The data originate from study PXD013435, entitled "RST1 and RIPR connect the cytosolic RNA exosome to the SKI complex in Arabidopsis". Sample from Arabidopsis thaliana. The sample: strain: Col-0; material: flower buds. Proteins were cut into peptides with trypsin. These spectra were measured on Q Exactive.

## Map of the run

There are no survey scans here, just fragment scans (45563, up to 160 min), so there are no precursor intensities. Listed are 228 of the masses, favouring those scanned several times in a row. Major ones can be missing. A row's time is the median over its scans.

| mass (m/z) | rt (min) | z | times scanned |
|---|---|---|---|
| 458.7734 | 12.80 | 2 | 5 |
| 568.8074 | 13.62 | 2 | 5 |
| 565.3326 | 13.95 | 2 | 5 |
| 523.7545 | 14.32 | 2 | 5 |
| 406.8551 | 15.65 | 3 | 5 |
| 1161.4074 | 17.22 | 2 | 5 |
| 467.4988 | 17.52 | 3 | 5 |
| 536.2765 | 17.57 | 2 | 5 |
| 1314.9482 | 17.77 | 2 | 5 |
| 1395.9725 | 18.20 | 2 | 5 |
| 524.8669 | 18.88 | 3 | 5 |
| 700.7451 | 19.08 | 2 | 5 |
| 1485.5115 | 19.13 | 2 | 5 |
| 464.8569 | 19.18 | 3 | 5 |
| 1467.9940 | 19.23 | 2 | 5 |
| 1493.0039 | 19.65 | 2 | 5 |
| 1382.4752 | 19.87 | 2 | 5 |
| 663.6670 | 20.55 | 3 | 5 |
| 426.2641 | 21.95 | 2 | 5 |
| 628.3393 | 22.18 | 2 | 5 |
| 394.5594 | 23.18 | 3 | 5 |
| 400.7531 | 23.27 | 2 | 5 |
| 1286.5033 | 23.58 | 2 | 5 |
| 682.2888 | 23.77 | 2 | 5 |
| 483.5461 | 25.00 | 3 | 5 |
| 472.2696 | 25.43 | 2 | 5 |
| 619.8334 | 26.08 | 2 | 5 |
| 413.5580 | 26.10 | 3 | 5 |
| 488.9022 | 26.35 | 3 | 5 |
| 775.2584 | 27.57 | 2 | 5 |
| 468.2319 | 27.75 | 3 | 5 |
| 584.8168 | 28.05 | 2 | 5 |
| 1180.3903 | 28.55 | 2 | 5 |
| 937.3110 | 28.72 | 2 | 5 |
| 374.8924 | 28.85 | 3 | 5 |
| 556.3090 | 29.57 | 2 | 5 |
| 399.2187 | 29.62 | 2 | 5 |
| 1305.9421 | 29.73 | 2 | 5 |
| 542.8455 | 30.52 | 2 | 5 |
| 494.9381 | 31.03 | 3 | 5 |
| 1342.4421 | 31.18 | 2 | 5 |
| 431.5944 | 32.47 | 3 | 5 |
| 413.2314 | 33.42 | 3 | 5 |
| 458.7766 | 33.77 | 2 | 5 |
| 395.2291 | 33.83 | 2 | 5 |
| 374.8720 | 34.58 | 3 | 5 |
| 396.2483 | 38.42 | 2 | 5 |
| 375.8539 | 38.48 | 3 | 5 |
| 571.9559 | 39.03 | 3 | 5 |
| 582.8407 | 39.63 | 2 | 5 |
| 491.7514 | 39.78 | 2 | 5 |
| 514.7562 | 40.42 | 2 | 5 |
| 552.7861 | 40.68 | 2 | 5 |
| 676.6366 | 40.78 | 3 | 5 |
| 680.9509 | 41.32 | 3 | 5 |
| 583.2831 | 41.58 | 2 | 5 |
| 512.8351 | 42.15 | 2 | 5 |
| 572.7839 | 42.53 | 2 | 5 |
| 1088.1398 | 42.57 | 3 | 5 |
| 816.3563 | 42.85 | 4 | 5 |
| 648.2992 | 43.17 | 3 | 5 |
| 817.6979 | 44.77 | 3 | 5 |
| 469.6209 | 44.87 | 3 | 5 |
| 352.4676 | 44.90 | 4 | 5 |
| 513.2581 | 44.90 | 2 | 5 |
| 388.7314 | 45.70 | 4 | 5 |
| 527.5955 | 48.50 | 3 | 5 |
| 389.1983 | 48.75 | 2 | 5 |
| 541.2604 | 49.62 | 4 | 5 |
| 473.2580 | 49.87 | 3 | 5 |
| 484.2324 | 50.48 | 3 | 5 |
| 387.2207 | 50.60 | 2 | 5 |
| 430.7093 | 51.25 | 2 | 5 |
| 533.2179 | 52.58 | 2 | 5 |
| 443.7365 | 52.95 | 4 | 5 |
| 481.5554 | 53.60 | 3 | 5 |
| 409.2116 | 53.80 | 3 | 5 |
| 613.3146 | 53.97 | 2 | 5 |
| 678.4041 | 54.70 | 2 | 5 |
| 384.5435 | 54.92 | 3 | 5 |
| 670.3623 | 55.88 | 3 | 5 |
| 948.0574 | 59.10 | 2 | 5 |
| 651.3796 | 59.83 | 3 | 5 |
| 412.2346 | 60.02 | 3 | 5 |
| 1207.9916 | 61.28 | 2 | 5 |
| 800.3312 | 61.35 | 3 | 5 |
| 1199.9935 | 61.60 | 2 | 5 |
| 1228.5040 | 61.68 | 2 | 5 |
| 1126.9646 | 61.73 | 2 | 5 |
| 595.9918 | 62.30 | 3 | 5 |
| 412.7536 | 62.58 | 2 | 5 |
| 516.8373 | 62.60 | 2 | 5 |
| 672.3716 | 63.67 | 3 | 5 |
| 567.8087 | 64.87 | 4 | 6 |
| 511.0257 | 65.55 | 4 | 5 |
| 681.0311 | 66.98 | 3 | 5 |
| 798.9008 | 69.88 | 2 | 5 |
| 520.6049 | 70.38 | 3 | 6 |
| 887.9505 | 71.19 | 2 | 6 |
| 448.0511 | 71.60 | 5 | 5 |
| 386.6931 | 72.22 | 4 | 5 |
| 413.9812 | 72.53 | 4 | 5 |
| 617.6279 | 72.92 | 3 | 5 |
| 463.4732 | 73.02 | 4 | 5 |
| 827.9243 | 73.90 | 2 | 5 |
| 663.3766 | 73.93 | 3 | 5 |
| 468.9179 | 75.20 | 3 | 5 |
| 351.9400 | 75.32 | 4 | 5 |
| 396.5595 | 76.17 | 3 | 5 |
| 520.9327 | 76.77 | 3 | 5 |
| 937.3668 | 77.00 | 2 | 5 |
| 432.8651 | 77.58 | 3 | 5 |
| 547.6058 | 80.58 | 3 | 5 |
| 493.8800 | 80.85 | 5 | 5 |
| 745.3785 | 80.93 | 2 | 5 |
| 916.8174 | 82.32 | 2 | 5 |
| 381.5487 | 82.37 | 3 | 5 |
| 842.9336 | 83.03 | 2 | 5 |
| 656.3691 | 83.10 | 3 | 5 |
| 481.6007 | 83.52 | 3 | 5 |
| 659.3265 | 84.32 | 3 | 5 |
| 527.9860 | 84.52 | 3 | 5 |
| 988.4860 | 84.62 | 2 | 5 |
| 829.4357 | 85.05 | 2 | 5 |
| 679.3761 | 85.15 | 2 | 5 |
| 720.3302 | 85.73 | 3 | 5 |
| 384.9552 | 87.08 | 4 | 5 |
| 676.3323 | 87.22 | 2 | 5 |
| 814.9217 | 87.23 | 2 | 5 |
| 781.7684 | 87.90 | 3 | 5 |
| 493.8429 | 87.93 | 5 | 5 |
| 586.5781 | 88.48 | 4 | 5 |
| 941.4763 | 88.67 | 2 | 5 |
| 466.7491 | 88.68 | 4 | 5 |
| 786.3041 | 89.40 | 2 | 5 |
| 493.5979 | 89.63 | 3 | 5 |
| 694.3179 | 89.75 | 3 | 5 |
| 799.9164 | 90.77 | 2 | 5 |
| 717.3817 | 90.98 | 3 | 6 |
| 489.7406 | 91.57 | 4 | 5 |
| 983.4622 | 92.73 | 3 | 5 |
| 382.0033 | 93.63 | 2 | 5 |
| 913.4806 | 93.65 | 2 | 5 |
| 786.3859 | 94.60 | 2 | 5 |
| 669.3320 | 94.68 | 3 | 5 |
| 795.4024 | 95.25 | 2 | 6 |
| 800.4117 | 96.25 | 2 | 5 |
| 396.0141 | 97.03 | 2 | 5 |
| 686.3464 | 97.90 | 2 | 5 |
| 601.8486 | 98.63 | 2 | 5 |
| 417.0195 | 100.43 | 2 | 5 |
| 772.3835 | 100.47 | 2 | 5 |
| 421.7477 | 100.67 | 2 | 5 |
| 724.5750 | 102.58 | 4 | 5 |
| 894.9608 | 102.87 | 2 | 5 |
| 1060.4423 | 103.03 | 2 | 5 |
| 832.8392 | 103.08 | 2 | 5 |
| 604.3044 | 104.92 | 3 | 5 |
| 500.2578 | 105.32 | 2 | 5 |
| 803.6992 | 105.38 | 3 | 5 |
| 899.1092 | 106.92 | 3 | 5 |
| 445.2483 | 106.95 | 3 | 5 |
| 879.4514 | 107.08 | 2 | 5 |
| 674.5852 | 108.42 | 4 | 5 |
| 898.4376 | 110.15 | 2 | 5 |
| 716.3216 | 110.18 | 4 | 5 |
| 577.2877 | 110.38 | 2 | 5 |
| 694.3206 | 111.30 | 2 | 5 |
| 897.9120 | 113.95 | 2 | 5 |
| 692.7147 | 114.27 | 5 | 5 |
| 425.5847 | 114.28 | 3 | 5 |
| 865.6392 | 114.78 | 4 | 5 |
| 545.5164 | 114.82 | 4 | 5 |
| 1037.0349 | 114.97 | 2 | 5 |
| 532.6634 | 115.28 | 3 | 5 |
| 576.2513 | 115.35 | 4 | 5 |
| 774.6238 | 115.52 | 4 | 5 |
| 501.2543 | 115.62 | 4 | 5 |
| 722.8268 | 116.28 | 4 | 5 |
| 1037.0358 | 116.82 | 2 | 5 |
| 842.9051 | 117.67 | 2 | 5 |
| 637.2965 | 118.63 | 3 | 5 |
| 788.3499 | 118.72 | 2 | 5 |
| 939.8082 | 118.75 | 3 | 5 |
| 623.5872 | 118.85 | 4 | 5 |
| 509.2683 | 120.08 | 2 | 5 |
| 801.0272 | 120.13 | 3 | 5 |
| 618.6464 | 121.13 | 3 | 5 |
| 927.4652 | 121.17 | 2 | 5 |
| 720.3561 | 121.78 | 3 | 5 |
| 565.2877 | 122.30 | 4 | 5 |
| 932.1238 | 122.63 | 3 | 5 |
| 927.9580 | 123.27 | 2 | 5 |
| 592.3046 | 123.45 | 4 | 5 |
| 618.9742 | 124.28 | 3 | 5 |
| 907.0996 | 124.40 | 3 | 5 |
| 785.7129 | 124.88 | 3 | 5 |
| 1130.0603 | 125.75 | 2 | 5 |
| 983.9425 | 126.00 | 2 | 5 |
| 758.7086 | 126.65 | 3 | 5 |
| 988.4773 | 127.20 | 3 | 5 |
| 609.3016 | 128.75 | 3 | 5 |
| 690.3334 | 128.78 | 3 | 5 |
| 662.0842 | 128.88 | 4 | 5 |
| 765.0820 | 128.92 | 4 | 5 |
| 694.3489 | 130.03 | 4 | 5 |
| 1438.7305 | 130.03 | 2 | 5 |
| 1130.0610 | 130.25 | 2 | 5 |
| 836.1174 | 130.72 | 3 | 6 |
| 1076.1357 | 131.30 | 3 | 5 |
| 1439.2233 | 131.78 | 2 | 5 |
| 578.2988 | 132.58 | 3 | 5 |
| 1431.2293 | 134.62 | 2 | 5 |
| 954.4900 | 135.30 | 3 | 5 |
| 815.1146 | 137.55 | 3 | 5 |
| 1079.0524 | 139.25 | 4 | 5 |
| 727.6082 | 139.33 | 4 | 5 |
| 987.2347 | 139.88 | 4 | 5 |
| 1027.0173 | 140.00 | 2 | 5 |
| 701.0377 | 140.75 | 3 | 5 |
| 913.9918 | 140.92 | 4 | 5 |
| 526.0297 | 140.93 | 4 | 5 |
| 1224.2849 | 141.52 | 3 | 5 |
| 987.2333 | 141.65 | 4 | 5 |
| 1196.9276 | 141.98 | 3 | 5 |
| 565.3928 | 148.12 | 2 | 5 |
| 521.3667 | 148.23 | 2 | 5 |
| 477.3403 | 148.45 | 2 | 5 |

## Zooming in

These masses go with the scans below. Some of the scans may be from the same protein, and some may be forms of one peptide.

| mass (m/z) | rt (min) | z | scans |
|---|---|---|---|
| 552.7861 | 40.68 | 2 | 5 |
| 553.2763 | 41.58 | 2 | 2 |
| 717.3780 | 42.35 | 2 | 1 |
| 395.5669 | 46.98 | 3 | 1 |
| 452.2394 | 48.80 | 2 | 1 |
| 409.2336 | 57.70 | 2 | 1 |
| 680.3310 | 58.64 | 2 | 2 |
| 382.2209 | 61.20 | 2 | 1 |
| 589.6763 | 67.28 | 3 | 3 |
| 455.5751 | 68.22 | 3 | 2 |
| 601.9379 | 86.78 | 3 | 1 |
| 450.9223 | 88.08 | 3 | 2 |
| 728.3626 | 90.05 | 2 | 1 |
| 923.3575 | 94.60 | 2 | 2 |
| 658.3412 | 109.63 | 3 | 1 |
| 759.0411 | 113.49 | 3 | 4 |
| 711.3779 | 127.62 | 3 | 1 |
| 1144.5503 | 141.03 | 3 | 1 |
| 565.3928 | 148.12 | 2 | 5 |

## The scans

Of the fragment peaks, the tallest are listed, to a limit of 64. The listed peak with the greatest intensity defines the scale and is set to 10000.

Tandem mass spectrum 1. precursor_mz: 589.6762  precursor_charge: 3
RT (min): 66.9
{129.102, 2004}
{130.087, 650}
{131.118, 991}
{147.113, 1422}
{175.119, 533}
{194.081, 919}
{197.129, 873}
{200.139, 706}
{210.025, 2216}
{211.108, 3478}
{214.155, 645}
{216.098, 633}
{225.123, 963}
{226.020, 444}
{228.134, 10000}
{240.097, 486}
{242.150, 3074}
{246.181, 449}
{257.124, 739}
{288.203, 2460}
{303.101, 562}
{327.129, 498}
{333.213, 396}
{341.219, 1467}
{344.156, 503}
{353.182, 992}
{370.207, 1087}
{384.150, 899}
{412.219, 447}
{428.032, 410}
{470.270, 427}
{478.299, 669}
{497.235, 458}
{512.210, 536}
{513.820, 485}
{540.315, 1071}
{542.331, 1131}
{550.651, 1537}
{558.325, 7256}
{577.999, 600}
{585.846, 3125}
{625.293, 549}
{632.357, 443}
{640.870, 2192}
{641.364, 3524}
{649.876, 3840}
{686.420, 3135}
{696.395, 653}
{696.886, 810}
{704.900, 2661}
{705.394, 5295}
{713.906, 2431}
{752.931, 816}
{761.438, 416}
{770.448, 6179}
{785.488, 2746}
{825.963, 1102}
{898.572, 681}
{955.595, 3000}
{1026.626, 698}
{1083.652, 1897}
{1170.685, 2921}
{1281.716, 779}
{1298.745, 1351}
Labelled peaks:
- y1 +R, 175.119
- y2 +I, 288.203
- y11, 1170.685
- y11^2, 585.846
- b2 +QL, 242.150
- b14, 1281.716
- b2-17, 225.123
- a2, 214.155
Best candidate: QLAAAAALNSLSLGTPIR (90%)

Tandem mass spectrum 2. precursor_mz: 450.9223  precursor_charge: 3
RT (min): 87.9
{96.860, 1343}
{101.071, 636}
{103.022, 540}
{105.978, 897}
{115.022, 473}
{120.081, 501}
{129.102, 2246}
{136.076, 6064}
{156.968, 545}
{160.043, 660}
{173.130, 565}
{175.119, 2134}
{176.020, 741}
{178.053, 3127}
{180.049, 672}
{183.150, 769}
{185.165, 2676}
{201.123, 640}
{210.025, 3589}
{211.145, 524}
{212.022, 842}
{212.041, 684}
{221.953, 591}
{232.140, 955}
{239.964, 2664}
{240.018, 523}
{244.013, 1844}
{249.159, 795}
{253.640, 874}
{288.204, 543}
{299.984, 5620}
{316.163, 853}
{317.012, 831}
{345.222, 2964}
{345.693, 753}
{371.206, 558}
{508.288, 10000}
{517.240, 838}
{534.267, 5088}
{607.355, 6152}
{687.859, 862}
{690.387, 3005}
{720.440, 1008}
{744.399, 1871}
Labelled peaks:
- y1 +R, 175.119
- y2 +G, 232.140
- y3 +L, 345.222
- y4 +Y, 508.288
- y5 +V, 607.355
- y6 +L, 720.440
- b3 +NKQ, 371.206
- b4 +Y, 534.267
- b5^2 +P, 316.163
- b6 +L, 744.399
- b4-17, 517.240
- internal PL-28, 183.150
- internal PL, 211.145
- imm(Q), 101.071
- imm(Y), 136.076
Best candidate: NKQYPLVYLGR (99%)

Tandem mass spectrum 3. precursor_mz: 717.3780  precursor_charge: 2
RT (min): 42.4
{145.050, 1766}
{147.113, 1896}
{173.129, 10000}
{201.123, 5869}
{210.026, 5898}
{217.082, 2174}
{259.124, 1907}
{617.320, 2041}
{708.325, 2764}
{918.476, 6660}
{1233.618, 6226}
Labelled peaks:
- y1 +K, 147.113
- y8, 918.476
- y11 +SEV, 1233.618
- b2 +TV, 201.123
- b6, 617.320
- a2, 173.129
- internal SE, 217.082
Best candidate: TVSEVTDDNKVVK (90%)

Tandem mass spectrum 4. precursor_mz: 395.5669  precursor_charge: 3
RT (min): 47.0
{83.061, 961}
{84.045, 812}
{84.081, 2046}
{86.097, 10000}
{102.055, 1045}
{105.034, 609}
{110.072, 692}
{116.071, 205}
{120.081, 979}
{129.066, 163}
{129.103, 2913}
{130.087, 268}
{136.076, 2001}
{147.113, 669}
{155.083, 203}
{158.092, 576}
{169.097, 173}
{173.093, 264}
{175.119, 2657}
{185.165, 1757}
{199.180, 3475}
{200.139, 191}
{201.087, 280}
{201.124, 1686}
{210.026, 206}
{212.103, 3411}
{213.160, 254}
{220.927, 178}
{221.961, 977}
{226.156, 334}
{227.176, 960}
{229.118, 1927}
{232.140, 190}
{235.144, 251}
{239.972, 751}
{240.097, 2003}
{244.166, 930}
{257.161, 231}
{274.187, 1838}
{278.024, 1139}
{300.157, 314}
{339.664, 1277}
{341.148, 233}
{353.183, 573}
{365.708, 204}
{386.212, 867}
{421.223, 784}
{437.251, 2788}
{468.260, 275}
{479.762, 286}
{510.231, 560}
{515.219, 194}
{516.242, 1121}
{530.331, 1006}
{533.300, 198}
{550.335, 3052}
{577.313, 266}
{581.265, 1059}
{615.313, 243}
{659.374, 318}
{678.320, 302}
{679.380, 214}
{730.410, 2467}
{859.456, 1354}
Labelled peaks:
- y1 +K, 147.113
- y2 +P, 244.166
- y5 +SAK, 530.331
- y6 +E, 659.374
- y7 +A, 730.410
- y7^2, 365.708
- y8 +E, 859.456
- y9^2 +V, 479.762
- b2 +LL, 227.176
- y1-18, 129.103
- y1-17, 130.087
- y2-18, 226.156
- y8-18^2, 421.223
- a2, 199.180
- internal VEA, 300.157
- imm(E-18), 84.045
- imm(K-17), 84.081
- imm(L/I), 86.097
- imm(E), 102.055
Best candidate: LLVEAESAKPK (99%)

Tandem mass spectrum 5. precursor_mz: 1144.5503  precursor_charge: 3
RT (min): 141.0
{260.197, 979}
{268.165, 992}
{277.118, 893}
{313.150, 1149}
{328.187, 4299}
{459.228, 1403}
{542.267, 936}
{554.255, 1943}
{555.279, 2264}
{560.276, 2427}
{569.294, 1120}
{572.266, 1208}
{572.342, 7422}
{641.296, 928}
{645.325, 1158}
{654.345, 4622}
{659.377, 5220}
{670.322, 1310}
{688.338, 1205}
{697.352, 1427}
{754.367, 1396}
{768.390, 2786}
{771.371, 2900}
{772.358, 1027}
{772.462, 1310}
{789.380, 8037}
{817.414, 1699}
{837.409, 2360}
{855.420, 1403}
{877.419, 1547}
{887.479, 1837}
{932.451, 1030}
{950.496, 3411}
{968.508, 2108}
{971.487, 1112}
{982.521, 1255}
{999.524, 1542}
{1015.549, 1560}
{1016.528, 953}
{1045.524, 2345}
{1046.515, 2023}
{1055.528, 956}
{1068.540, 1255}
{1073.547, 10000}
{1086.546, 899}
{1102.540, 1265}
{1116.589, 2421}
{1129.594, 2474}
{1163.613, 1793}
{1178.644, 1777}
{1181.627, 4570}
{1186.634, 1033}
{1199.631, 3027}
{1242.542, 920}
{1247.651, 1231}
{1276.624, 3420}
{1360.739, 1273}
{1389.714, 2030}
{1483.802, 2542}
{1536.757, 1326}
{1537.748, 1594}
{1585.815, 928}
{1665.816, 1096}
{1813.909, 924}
Labelled peaks:
- y2 +LK, 260.197
- y5 +PSQ, 572.342
- y6 +S, 659.377
- y7 +L, 772.462
- y8 +D, 887.479
- y9 +Q, 1015.549
- y10 +T, 1116.589
- y11 +C(cam), 1276.624
- y12 +L, 1389.714
- y13 +F, 1536.757
- y14 +E, 1665.816
- b6, 555.279
- b7 +V, 654.345
- b8 +Y, 817.414
- b9 +D, 932.451
- b10 +I, 1045.524
- b11 +G, 1102.540
- internal PGL, 268.165
- internal PSQ, 313.150
- internal PGLVYD, 645.325
- y13+i, 1537.748
Best candidate: ATDPGLVYDIGPQEYFEFLC(cam)TQDLSPSQLK (99%)

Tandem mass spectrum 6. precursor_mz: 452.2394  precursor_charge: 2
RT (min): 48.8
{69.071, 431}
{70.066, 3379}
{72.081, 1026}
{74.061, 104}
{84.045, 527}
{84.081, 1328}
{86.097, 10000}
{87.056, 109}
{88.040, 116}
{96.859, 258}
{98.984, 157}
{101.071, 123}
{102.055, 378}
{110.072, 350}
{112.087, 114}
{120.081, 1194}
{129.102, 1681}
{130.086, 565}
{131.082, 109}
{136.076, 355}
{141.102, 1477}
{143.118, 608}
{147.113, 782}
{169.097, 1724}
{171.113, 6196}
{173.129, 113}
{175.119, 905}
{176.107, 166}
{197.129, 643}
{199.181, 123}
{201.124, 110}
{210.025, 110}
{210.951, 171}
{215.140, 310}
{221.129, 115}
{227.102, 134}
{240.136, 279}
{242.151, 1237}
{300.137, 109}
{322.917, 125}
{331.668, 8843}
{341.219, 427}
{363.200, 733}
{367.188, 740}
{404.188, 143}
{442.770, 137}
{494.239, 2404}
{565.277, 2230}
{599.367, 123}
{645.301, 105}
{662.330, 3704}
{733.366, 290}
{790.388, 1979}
Labelled peaks:
- y1 +R, 175.119
- y3 +TS, 363.200
- y4 +M, 494.239
- y5 +A, 565.277
- y6 +P, 662.330
- y6^2, 331.668
- y7 +A, 733.366
- y7^2, 367.188
- y8 +G, 790.388
- b2 +IG, 171.113
- b3 +A, 242.151
- y6-17, 645.301
- a2, 143.118
- internal AP-28, 141.102
- internal AP, 169.097
- internal APA, 240.136
- internal PAM, 300.137
- imm(P), 70.066
- imm(T), 74.061
- imm(L/I), 86.097
- imm(R-17), 112.087
Best candidate: IGAPAMTSR (99%)

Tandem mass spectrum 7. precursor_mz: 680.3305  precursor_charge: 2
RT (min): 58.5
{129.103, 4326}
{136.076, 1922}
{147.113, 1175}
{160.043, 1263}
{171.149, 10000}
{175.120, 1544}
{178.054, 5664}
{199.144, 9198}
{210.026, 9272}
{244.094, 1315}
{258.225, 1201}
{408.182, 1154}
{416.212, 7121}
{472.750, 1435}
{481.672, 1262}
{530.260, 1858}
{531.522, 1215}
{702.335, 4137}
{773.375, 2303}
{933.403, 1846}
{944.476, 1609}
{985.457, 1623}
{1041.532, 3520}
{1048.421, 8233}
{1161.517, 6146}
Labelled peaks:
- y1 +K, 147.113
- y4 +PDG, 416.212
- y5 +N, 530.260
- y7 +TA, 702.335
- y8 +A, 773.375
- y9 +C(cam), 933.403
- y10 +D, 1048.421
- y11 +I, 1161.517
- b2 +VV, 199.144
- y1-18, 129.103
- a2, 171.149
Best candidate: VVIDC(cam)ATANPDGK (99%)

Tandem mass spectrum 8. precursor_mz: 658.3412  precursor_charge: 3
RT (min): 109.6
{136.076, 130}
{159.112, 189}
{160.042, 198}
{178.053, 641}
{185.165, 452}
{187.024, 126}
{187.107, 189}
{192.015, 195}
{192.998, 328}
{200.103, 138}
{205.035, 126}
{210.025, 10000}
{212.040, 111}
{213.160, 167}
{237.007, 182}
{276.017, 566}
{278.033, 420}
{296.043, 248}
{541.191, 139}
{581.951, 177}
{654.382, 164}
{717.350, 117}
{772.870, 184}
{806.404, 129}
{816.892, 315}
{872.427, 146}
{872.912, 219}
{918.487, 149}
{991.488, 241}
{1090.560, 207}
Labelled peaks:
- y7, 806.404
- y9 +NA, 991.488
- y10 +V, 1090.560
- y13^2 +DDI, 717.350
- y15^2 +AQ, 816.892
- b2 +VL, 213.160
- y14-17^2, 772.870
- y16-17^2, 872.427
- a2, 185.165
Best candidate: VLQAQDDIVNAMKEEAAK (90%)

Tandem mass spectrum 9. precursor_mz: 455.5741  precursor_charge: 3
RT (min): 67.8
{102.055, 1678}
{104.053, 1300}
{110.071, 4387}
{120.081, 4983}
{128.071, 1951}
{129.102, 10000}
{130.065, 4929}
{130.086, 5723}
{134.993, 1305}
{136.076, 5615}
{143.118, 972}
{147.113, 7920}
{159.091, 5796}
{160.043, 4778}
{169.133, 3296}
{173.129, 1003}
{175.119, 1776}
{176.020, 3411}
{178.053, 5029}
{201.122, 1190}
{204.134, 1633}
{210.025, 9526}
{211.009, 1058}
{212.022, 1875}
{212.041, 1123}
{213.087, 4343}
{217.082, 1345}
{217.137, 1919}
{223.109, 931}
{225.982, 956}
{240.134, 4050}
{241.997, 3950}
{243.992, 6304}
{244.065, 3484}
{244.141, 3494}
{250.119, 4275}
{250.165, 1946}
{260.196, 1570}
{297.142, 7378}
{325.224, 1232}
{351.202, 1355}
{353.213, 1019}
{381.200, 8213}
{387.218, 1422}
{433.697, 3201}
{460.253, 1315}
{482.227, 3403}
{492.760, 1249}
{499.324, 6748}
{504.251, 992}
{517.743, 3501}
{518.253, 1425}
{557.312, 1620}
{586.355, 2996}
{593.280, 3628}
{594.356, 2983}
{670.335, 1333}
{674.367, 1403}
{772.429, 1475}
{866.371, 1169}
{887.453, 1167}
Labelled peaks:
- y1 +K, 147.113
- y2 +I, 260.196
- y5 +PAA, 499.324
- y5^2, 250.165
- y6 +S, 586.355
- y7 +W, 772.429
- y8 +D, 887.453
- y9^2 +P, 492.760
- b2 +SR, 244.141
- b3 +H, 381.200
- b5 +PD, 593.280
- b5^2, 297.142
- b7^2 +WS, 433.697
- b8^2 +P, 482.227
- b9^2 +A, 517.743
- y1-18, 129.102
- y1-17, 130.086
- internal PAA, 240.134
- imm(H), 110.071
- imm(W), 159.091
Best candidate: SRHPDWSPAAIK (99%)

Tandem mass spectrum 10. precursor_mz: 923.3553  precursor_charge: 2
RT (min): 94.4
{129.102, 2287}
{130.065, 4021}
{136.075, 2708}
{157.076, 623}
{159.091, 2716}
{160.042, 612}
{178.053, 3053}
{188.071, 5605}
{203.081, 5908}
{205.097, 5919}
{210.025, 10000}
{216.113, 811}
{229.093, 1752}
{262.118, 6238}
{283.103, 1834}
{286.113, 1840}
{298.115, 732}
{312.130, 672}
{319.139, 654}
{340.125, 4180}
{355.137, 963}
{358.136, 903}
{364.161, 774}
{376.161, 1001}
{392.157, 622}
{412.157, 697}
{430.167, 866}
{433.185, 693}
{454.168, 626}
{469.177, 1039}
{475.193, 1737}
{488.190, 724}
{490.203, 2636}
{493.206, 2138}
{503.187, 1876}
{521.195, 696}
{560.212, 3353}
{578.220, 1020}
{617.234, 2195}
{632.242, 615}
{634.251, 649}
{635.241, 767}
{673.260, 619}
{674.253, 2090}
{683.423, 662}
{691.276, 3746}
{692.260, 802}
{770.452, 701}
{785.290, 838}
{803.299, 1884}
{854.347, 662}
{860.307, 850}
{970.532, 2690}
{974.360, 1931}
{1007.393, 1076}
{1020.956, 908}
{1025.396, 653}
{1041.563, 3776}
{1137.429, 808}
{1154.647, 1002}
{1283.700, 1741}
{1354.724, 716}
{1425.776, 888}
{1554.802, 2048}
Labelled peaks:
- y1 +W, 205.097
- y2 +G, 262.118
- y3 +G, 319.139
- y4 +G, 376.161
- y5 +G, 433.185
- y6 +G, 490.203
- y8 +GS, 634.251
- y9 +G, 691.276
- y10 +Y, 854.347
- y13 +GGG, 1025.396
- b5, 358.136
- b6 +Y, 521.195
- b7 +G, 578.220
- b8 +G, 635.241
- b9 +G, 692.260
- y9-18, 673.260
- y13-18, 1007.393
- b4-18, 283.103
- b5-18, 340.125
- b6-18, 503.187
- b7-18, 560.212
- b8-18, 617.234
- b9-18, 674.253
- b10-18, 803.299
- b11-18, 860.307
- b13-18, 974.360
- b14-18, 1137.429
- a6, 493.206
- internal GGGG, 229.093
- imm(Y), 136.075
- imm(W), 159.091
Best candidate: EGGGGYGGGEGGGYGGSGGGGGW (99%)
Another precursor seems to contribute: YKEAAELAAESPQGILR [z=2] - y6 683.423, y7 770.452, y9 970.532, y10 1041.563, y11 1154.647, y12 1283.700, y13 1354.724, y14 1425.776, y15 1554.802

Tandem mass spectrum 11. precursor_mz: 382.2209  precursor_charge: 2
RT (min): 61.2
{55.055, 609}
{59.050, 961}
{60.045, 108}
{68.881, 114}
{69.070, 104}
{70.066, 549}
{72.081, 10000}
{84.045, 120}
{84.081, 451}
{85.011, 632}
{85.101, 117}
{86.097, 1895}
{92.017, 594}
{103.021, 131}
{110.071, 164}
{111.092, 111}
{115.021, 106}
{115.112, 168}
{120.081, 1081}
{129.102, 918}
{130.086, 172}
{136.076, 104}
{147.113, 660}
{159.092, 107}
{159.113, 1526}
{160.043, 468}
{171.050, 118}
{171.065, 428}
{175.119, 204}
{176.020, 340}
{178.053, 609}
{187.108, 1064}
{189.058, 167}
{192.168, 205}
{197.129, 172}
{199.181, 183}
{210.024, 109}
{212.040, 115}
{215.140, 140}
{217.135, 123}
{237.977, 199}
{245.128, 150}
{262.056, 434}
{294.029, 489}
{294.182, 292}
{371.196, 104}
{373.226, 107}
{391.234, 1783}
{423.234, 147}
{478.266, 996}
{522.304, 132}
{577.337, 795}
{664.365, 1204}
Labelled peaks:
- y1 +K, 147.113
- y2 +F, 294.182
- y3 +P, 391.234
- y4 +S, 478.266
- y5 +V, 577.337
- y6 +S, 664.365
- b2 +VS, 187.108
- y1-18, 129.102
- y1-17, 130.086
- y3-18, 373.226
- a2, 159.113
- internal PF-28, 217.135
- internal PF, 245.128
- imm(S), 60.045
- imm(P), 70.066
- imm(V), 72.081
- imm(K-17), 84.081
- imm(F), 120.081
Best candidate: VSVSPFK (99%)

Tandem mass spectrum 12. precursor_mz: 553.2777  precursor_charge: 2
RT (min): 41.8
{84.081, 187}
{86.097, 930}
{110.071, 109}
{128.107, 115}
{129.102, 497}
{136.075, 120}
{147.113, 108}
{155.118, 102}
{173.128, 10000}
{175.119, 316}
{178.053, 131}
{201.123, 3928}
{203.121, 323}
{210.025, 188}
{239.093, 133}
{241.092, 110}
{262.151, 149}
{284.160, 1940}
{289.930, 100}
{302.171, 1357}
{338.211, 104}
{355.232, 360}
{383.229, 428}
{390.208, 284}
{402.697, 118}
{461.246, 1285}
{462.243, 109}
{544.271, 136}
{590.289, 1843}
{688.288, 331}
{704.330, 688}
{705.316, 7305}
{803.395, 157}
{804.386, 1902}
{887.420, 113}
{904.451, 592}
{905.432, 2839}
Labelled peaks:
- y1 +R, 175.119
- y2 +S, 262.151
- y3 +Q, 390.208
- y4 +A, 461.246
- y5 +E, 590.289
- y6 +N(deam), 705.316
- y7 +V, 804.386
- y7^2, 402.697
- y8 +T, 905.432
- b2 +SI, 201.123
- b3 +T, 302.171
- y6-17, 688.288
- y8-18, 887.420
- b3-18, 284.160
- b4-18, 383.229
- a2, 173.128
- precursor-18^2, 544.271
- imm(L/I), 86.097
Best candidate: SITVN(deam)EAQSR (99%)

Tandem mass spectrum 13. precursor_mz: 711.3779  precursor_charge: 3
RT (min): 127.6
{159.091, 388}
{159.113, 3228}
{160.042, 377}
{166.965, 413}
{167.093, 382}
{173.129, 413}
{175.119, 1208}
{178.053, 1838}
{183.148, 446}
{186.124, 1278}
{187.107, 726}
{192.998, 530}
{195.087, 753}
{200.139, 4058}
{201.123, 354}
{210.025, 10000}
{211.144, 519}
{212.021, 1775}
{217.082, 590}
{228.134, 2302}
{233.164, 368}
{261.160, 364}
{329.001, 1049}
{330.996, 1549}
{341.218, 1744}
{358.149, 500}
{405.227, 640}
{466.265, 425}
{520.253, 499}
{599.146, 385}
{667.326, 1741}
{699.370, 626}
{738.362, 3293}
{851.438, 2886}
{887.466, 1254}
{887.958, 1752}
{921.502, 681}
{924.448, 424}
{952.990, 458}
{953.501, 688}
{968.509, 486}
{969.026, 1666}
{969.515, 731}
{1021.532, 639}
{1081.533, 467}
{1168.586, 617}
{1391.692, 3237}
Labelled peaks:
- y1 +R, 175.119
- y3 +MV, 405.227
- y4 +D, 520.253
- y5 +F, 667.326
- y6 +A, 738.362
- y7 +L, 851.438
- y12, 1391.692
- y17^2, 952.990
- b2 +NL, 228.134
- b3 +L, 341.218
- b11, 1168.586
- y16-18^2, 887.466
- y16-17^2, 887.958
- a2, 200.139
- internal GK, 186.124
- internal SE, 217.082
Best candidate: NLLQSGKPSENILAFDMVR (99%)

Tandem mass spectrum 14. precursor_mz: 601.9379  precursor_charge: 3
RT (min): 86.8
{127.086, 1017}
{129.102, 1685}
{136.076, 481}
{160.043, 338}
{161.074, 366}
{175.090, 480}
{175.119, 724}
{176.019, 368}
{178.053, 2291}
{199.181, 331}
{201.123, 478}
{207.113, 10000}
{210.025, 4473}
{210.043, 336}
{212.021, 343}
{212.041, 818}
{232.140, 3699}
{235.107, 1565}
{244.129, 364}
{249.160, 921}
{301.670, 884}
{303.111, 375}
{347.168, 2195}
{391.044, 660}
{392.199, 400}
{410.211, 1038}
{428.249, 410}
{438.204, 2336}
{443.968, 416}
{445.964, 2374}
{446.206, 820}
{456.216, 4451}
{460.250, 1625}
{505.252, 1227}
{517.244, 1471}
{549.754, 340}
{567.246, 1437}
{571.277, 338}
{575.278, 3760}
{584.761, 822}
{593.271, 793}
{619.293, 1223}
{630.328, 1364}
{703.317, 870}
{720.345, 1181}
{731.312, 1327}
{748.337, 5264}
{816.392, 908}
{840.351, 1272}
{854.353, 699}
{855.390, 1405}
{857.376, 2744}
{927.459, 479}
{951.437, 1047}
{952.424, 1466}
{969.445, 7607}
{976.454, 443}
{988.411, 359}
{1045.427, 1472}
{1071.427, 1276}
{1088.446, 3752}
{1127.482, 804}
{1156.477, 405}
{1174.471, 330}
Labelled peaks:
- y1 +R, 175.119
- y2 +G, 232.140
- y3 +D, 347.168
- y4 +L, 460.250
- y5 +D, 575.278
- y8 +N(-nh3)GQ, 857.376
- y9 +M, 988.411
- y10 +G, 1045.427
- y11 +E, 1174.471
- b4, 446.206
- b5 +A, 517.244
- b6 +I, 630.328
- b8 +EG, 816.392
- y8-17, 840.351
- y11-18, 1156.477
- a2, 175.090
- internal KDAI, 428.249
Best candidate: AMKDAIEGMN(-nh3)GQDLDGR (50%); AMKDAIEGMNGQ(-nh3)DLDGR (25%); none of these (25%)

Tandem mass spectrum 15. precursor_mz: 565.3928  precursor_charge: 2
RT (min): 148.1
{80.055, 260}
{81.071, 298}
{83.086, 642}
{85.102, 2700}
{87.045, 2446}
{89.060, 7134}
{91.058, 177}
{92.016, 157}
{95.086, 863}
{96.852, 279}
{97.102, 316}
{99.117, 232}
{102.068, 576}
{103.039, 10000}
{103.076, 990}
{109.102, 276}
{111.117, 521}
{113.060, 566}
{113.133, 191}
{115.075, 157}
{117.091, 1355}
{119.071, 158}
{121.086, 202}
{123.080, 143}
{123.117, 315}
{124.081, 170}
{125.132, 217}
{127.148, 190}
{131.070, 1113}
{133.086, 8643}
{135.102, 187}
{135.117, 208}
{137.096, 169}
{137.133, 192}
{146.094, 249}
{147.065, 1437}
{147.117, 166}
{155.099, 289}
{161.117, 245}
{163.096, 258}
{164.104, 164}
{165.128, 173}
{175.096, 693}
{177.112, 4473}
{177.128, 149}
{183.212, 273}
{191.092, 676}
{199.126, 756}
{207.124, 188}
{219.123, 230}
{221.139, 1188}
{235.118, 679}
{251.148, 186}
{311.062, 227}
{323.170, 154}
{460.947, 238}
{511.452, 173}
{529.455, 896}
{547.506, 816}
Labelled peaks: no assignments
Best candidate: no reliable match

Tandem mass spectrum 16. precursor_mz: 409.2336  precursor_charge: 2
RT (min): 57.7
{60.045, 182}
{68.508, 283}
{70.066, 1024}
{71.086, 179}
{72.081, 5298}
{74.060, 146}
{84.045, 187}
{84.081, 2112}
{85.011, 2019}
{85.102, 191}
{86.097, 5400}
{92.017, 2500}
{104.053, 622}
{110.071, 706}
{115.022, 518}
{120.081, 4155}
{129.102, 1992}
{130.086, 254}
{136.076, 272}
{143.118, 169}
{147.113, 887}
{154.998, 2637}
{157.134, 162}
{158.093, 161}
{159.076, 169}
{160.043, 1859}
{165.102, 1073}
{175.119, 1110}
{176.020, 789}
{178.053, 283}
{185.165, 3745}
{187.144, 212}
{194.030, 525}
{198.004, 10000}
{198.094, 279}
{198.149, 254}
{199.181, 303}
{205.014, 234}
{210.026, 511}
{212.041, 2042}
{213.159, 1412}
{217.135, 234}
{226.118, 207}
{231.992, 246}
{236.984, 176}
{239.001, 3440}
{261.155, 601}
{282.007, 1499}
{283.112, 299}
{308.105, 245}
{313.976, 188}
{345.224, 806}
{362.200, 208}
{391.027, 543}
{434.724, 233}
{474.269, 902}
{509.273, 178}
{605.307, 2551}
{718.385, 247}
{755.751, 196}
Labelled peaks:
- y1 +R, 175.119
- y3 +AV, 345.224
- y4 +E, 474.269
- y5 +M, 605.307
- y6 +L, 718.385
- b2 +VL, 213.159
- y1-17, 158.093
- a2, 185.165
- imm(V), 72.081
- imm(E-18), 84.045
- imm(L/I), 86.097
- imm(M), 104.053
Best candidate: VLMEAVR (95%)

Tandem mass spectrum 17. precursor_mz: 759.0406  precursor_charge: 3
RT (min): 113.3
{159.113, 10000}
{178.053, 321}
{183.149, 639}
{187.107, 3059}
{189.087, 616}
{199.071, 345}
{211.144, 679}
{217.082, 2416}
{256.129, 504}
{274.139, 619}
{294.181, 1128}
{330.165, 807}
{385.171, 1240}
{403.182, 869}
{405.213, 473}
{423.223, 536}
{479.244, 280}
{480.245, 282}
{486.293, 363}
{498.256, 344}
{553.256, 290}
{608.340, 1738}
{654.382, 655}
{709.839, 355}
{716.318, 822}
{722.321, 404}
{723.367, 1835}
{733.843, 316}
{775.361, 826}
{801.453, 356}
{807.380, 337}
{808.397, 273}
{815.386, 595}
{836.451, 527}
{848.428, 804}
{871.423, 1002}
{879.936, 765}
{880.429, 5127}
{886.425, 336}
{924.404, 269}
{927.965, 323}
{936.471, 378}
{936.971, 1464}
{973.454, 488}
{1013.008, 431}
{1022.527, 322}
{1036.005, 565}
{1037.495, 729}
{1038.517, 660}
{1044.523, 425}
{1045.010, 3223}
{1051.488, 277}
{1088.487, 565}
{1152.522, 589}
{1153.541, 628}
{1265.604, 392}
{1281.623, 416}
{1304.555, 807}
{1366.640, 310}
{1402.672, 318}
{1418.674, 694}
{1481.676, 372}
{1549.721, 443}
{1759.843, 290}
Labelled peaks: no assignments
Best candidate: none found

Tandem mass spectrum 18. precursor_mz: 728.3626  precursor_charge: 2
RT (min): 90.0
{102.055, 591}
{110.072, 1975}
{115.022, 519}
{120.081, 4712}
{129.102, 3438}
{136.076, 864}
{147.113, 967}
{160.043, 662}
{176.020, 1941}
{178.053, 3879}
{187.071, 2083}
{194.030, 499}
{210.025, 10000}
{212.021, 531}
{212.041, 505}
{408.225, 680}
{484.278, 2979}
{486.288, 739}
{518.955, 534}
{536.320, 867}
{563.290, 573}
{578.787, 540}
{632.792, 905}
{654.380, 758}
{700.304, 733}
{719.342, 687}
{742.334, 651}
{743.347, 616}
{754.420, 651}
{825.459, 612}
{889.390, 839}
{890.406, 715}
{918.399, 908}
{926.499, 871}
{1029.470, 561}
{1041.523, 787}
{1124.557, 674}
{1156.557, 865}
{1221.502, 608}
Labelled peaks:
- y1 +K, 147.113
- y3 +NF, 408.225
- y4 +K, 536.320
- y6 +AF, 754.420
- y7 +A, 825.459
- y8 +T, 926.499
- y9 +D, 1041.523
- y10 +D, 1156.557
- y10^2, 578.787
- b2 +GE, 187.071
- y1-18, 129.102
- precursor-18^2, 719.342
- imm(E), 102.055
- imm(F), 120.081
Best candidate: GELDDTAAFKNFK (99%)

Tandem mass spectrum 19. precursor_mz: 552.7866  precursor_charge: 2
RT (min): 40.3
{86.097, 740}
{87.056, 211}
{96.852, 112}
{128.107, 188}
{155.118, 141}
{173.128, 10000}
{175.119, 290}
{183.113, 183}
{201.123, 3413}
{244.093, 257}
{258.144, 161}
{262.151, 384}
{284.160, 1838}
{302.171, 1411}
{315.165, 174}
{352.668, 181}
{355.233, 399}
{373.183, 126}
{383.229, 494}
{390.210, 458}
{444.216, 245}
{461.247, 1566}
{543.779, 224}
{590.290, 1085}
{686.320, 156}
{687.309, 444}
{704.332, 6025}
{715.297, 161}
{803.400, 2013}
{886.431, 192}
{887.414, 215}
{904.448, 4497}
Compared with scan 12, the neutral mass is about 0.98 Da lighter. Shared peaks include scan 12's b2, b3, y1, y2, y3, y4 and y5. Moved by the same mass: scan 12's y6 to 704.332, y7 to 803.400, y8 to 904.448.
Labelled peaks:
- y1 +R, 175.119
- y2 +S, 262.151
- y3 +Q, 390.210
- y4 +A, 461.247
- y5 +E, 590.290
- y6 +N, 704.332
- y6^2, 352.668
- y7 +V, 803.400
- y8 +T, 904.448
- b2 +SI, 201.123
- b3 +T, 302.171
- y3-17, 373.183
- y4-17, 444.216
- y6-18, 686.320
- y6-17, 687.309
- y8-18, 886.431
- y8-17, 887.414
- b2-18, 183.113
- b3-18, 284.160
- b4-18, 383.229
- a2, 173.128
- precursor-18^2, 543.779
- internal NE, 244.093
- internal TVN, 315.165
- imm(L/I), 86.097
- imm(N), 87.056
Best candidate: SITVNEAQSR (99%)

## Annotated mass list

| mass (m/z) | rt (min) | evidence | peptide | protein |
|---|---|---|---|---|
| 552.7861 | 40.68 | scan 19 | SITVNEAQSR | RBG7 |
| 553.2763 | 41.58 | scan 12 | SITVN(deam)EAQSR | RBG7 |
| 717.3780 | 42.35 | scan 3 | TVSEVTDDNKVVK | FKBP62 |
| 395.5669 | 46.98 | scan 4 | LLVEAESAKPK | IQD31 |
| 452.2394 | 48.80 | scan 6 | IGAPAMTSR | SHM4 |
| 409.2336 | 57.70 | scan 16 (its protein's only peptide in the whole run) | VLMEAVR | MSL10 (rests on one peptide) |
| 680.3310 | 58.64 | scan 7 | VVIDC(cam)ATANPDGK | ACLA-1 (or a close relative) |
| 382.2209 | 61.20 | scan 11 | VSVSPFK | SBT1.3 (or a close relative) |
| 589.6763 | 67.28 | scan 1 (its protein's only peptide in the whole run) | QLAAAAALNSLSLGTPIR | SAC3B (rests on one peptide) |
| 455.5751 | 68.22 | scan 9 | SRHPDWSPAAIK | SBT1.3 |
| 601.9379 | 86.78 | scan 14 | AMKDAIEGMN(-nh3)GQDLDGR (only a guess) | RBG7, if the peptide is right |
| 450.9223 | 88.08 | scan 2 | NKQYPLVYLGR | SBT1.3 |
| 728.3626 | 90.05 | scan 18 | GELDDTAAFKNFK | ACLA-1 (or a close relative) |
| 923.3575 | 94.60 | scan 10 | EGGGGYGGGEGGGYGGSGGGGGW | RBG7 |
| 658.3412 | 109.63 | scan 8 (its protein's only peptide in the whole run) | VLQAQDDIVNAMKEEAAK | VHA-E3 (rests on one peptide) |
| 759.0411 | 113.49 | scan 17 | unlabelled | - |
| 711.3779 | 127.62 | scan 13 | NLLQSGKPSENILAFDMVR | DUF7906 domain-containing protein (A0A178UTU7) |
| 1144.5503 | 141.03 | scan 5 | ATDPGLVYDIGPQEYFEFLC(cam)TQDLSPSQLK | SBT1.3 |
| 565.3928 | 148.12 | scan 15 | probably an ethoxylated polymer, one of a series 44.026 Da apart in neutral mass | - |

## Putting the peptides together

- Scans 2, 5, 9 and 11: 4 peptides of Subtilisin-like protease SBT1.3 (SBT1.3, Q9FLI4). These scans cover residues 383-393, 575-586, 627-656 and 713-719 of its 780 residues. 1 of the peptides could also come from a close relative.
- Scans 7 and 18: 2 peptides of ATP-citrate synthase alpha chain protein 1 (ACLA-1, Q9SGY2). These scans cover residues 216-228 and 319-331 of its 423 residues. Each could also come from a close relative.
- Scans 10, 12 and 19: 2 peptides of Glycine-rich RNA-binding protein 7 (RBG7, Q03250). These scans cover residues 78-87 and 154-176 of its 176 residues. Scan 14 may belong here too.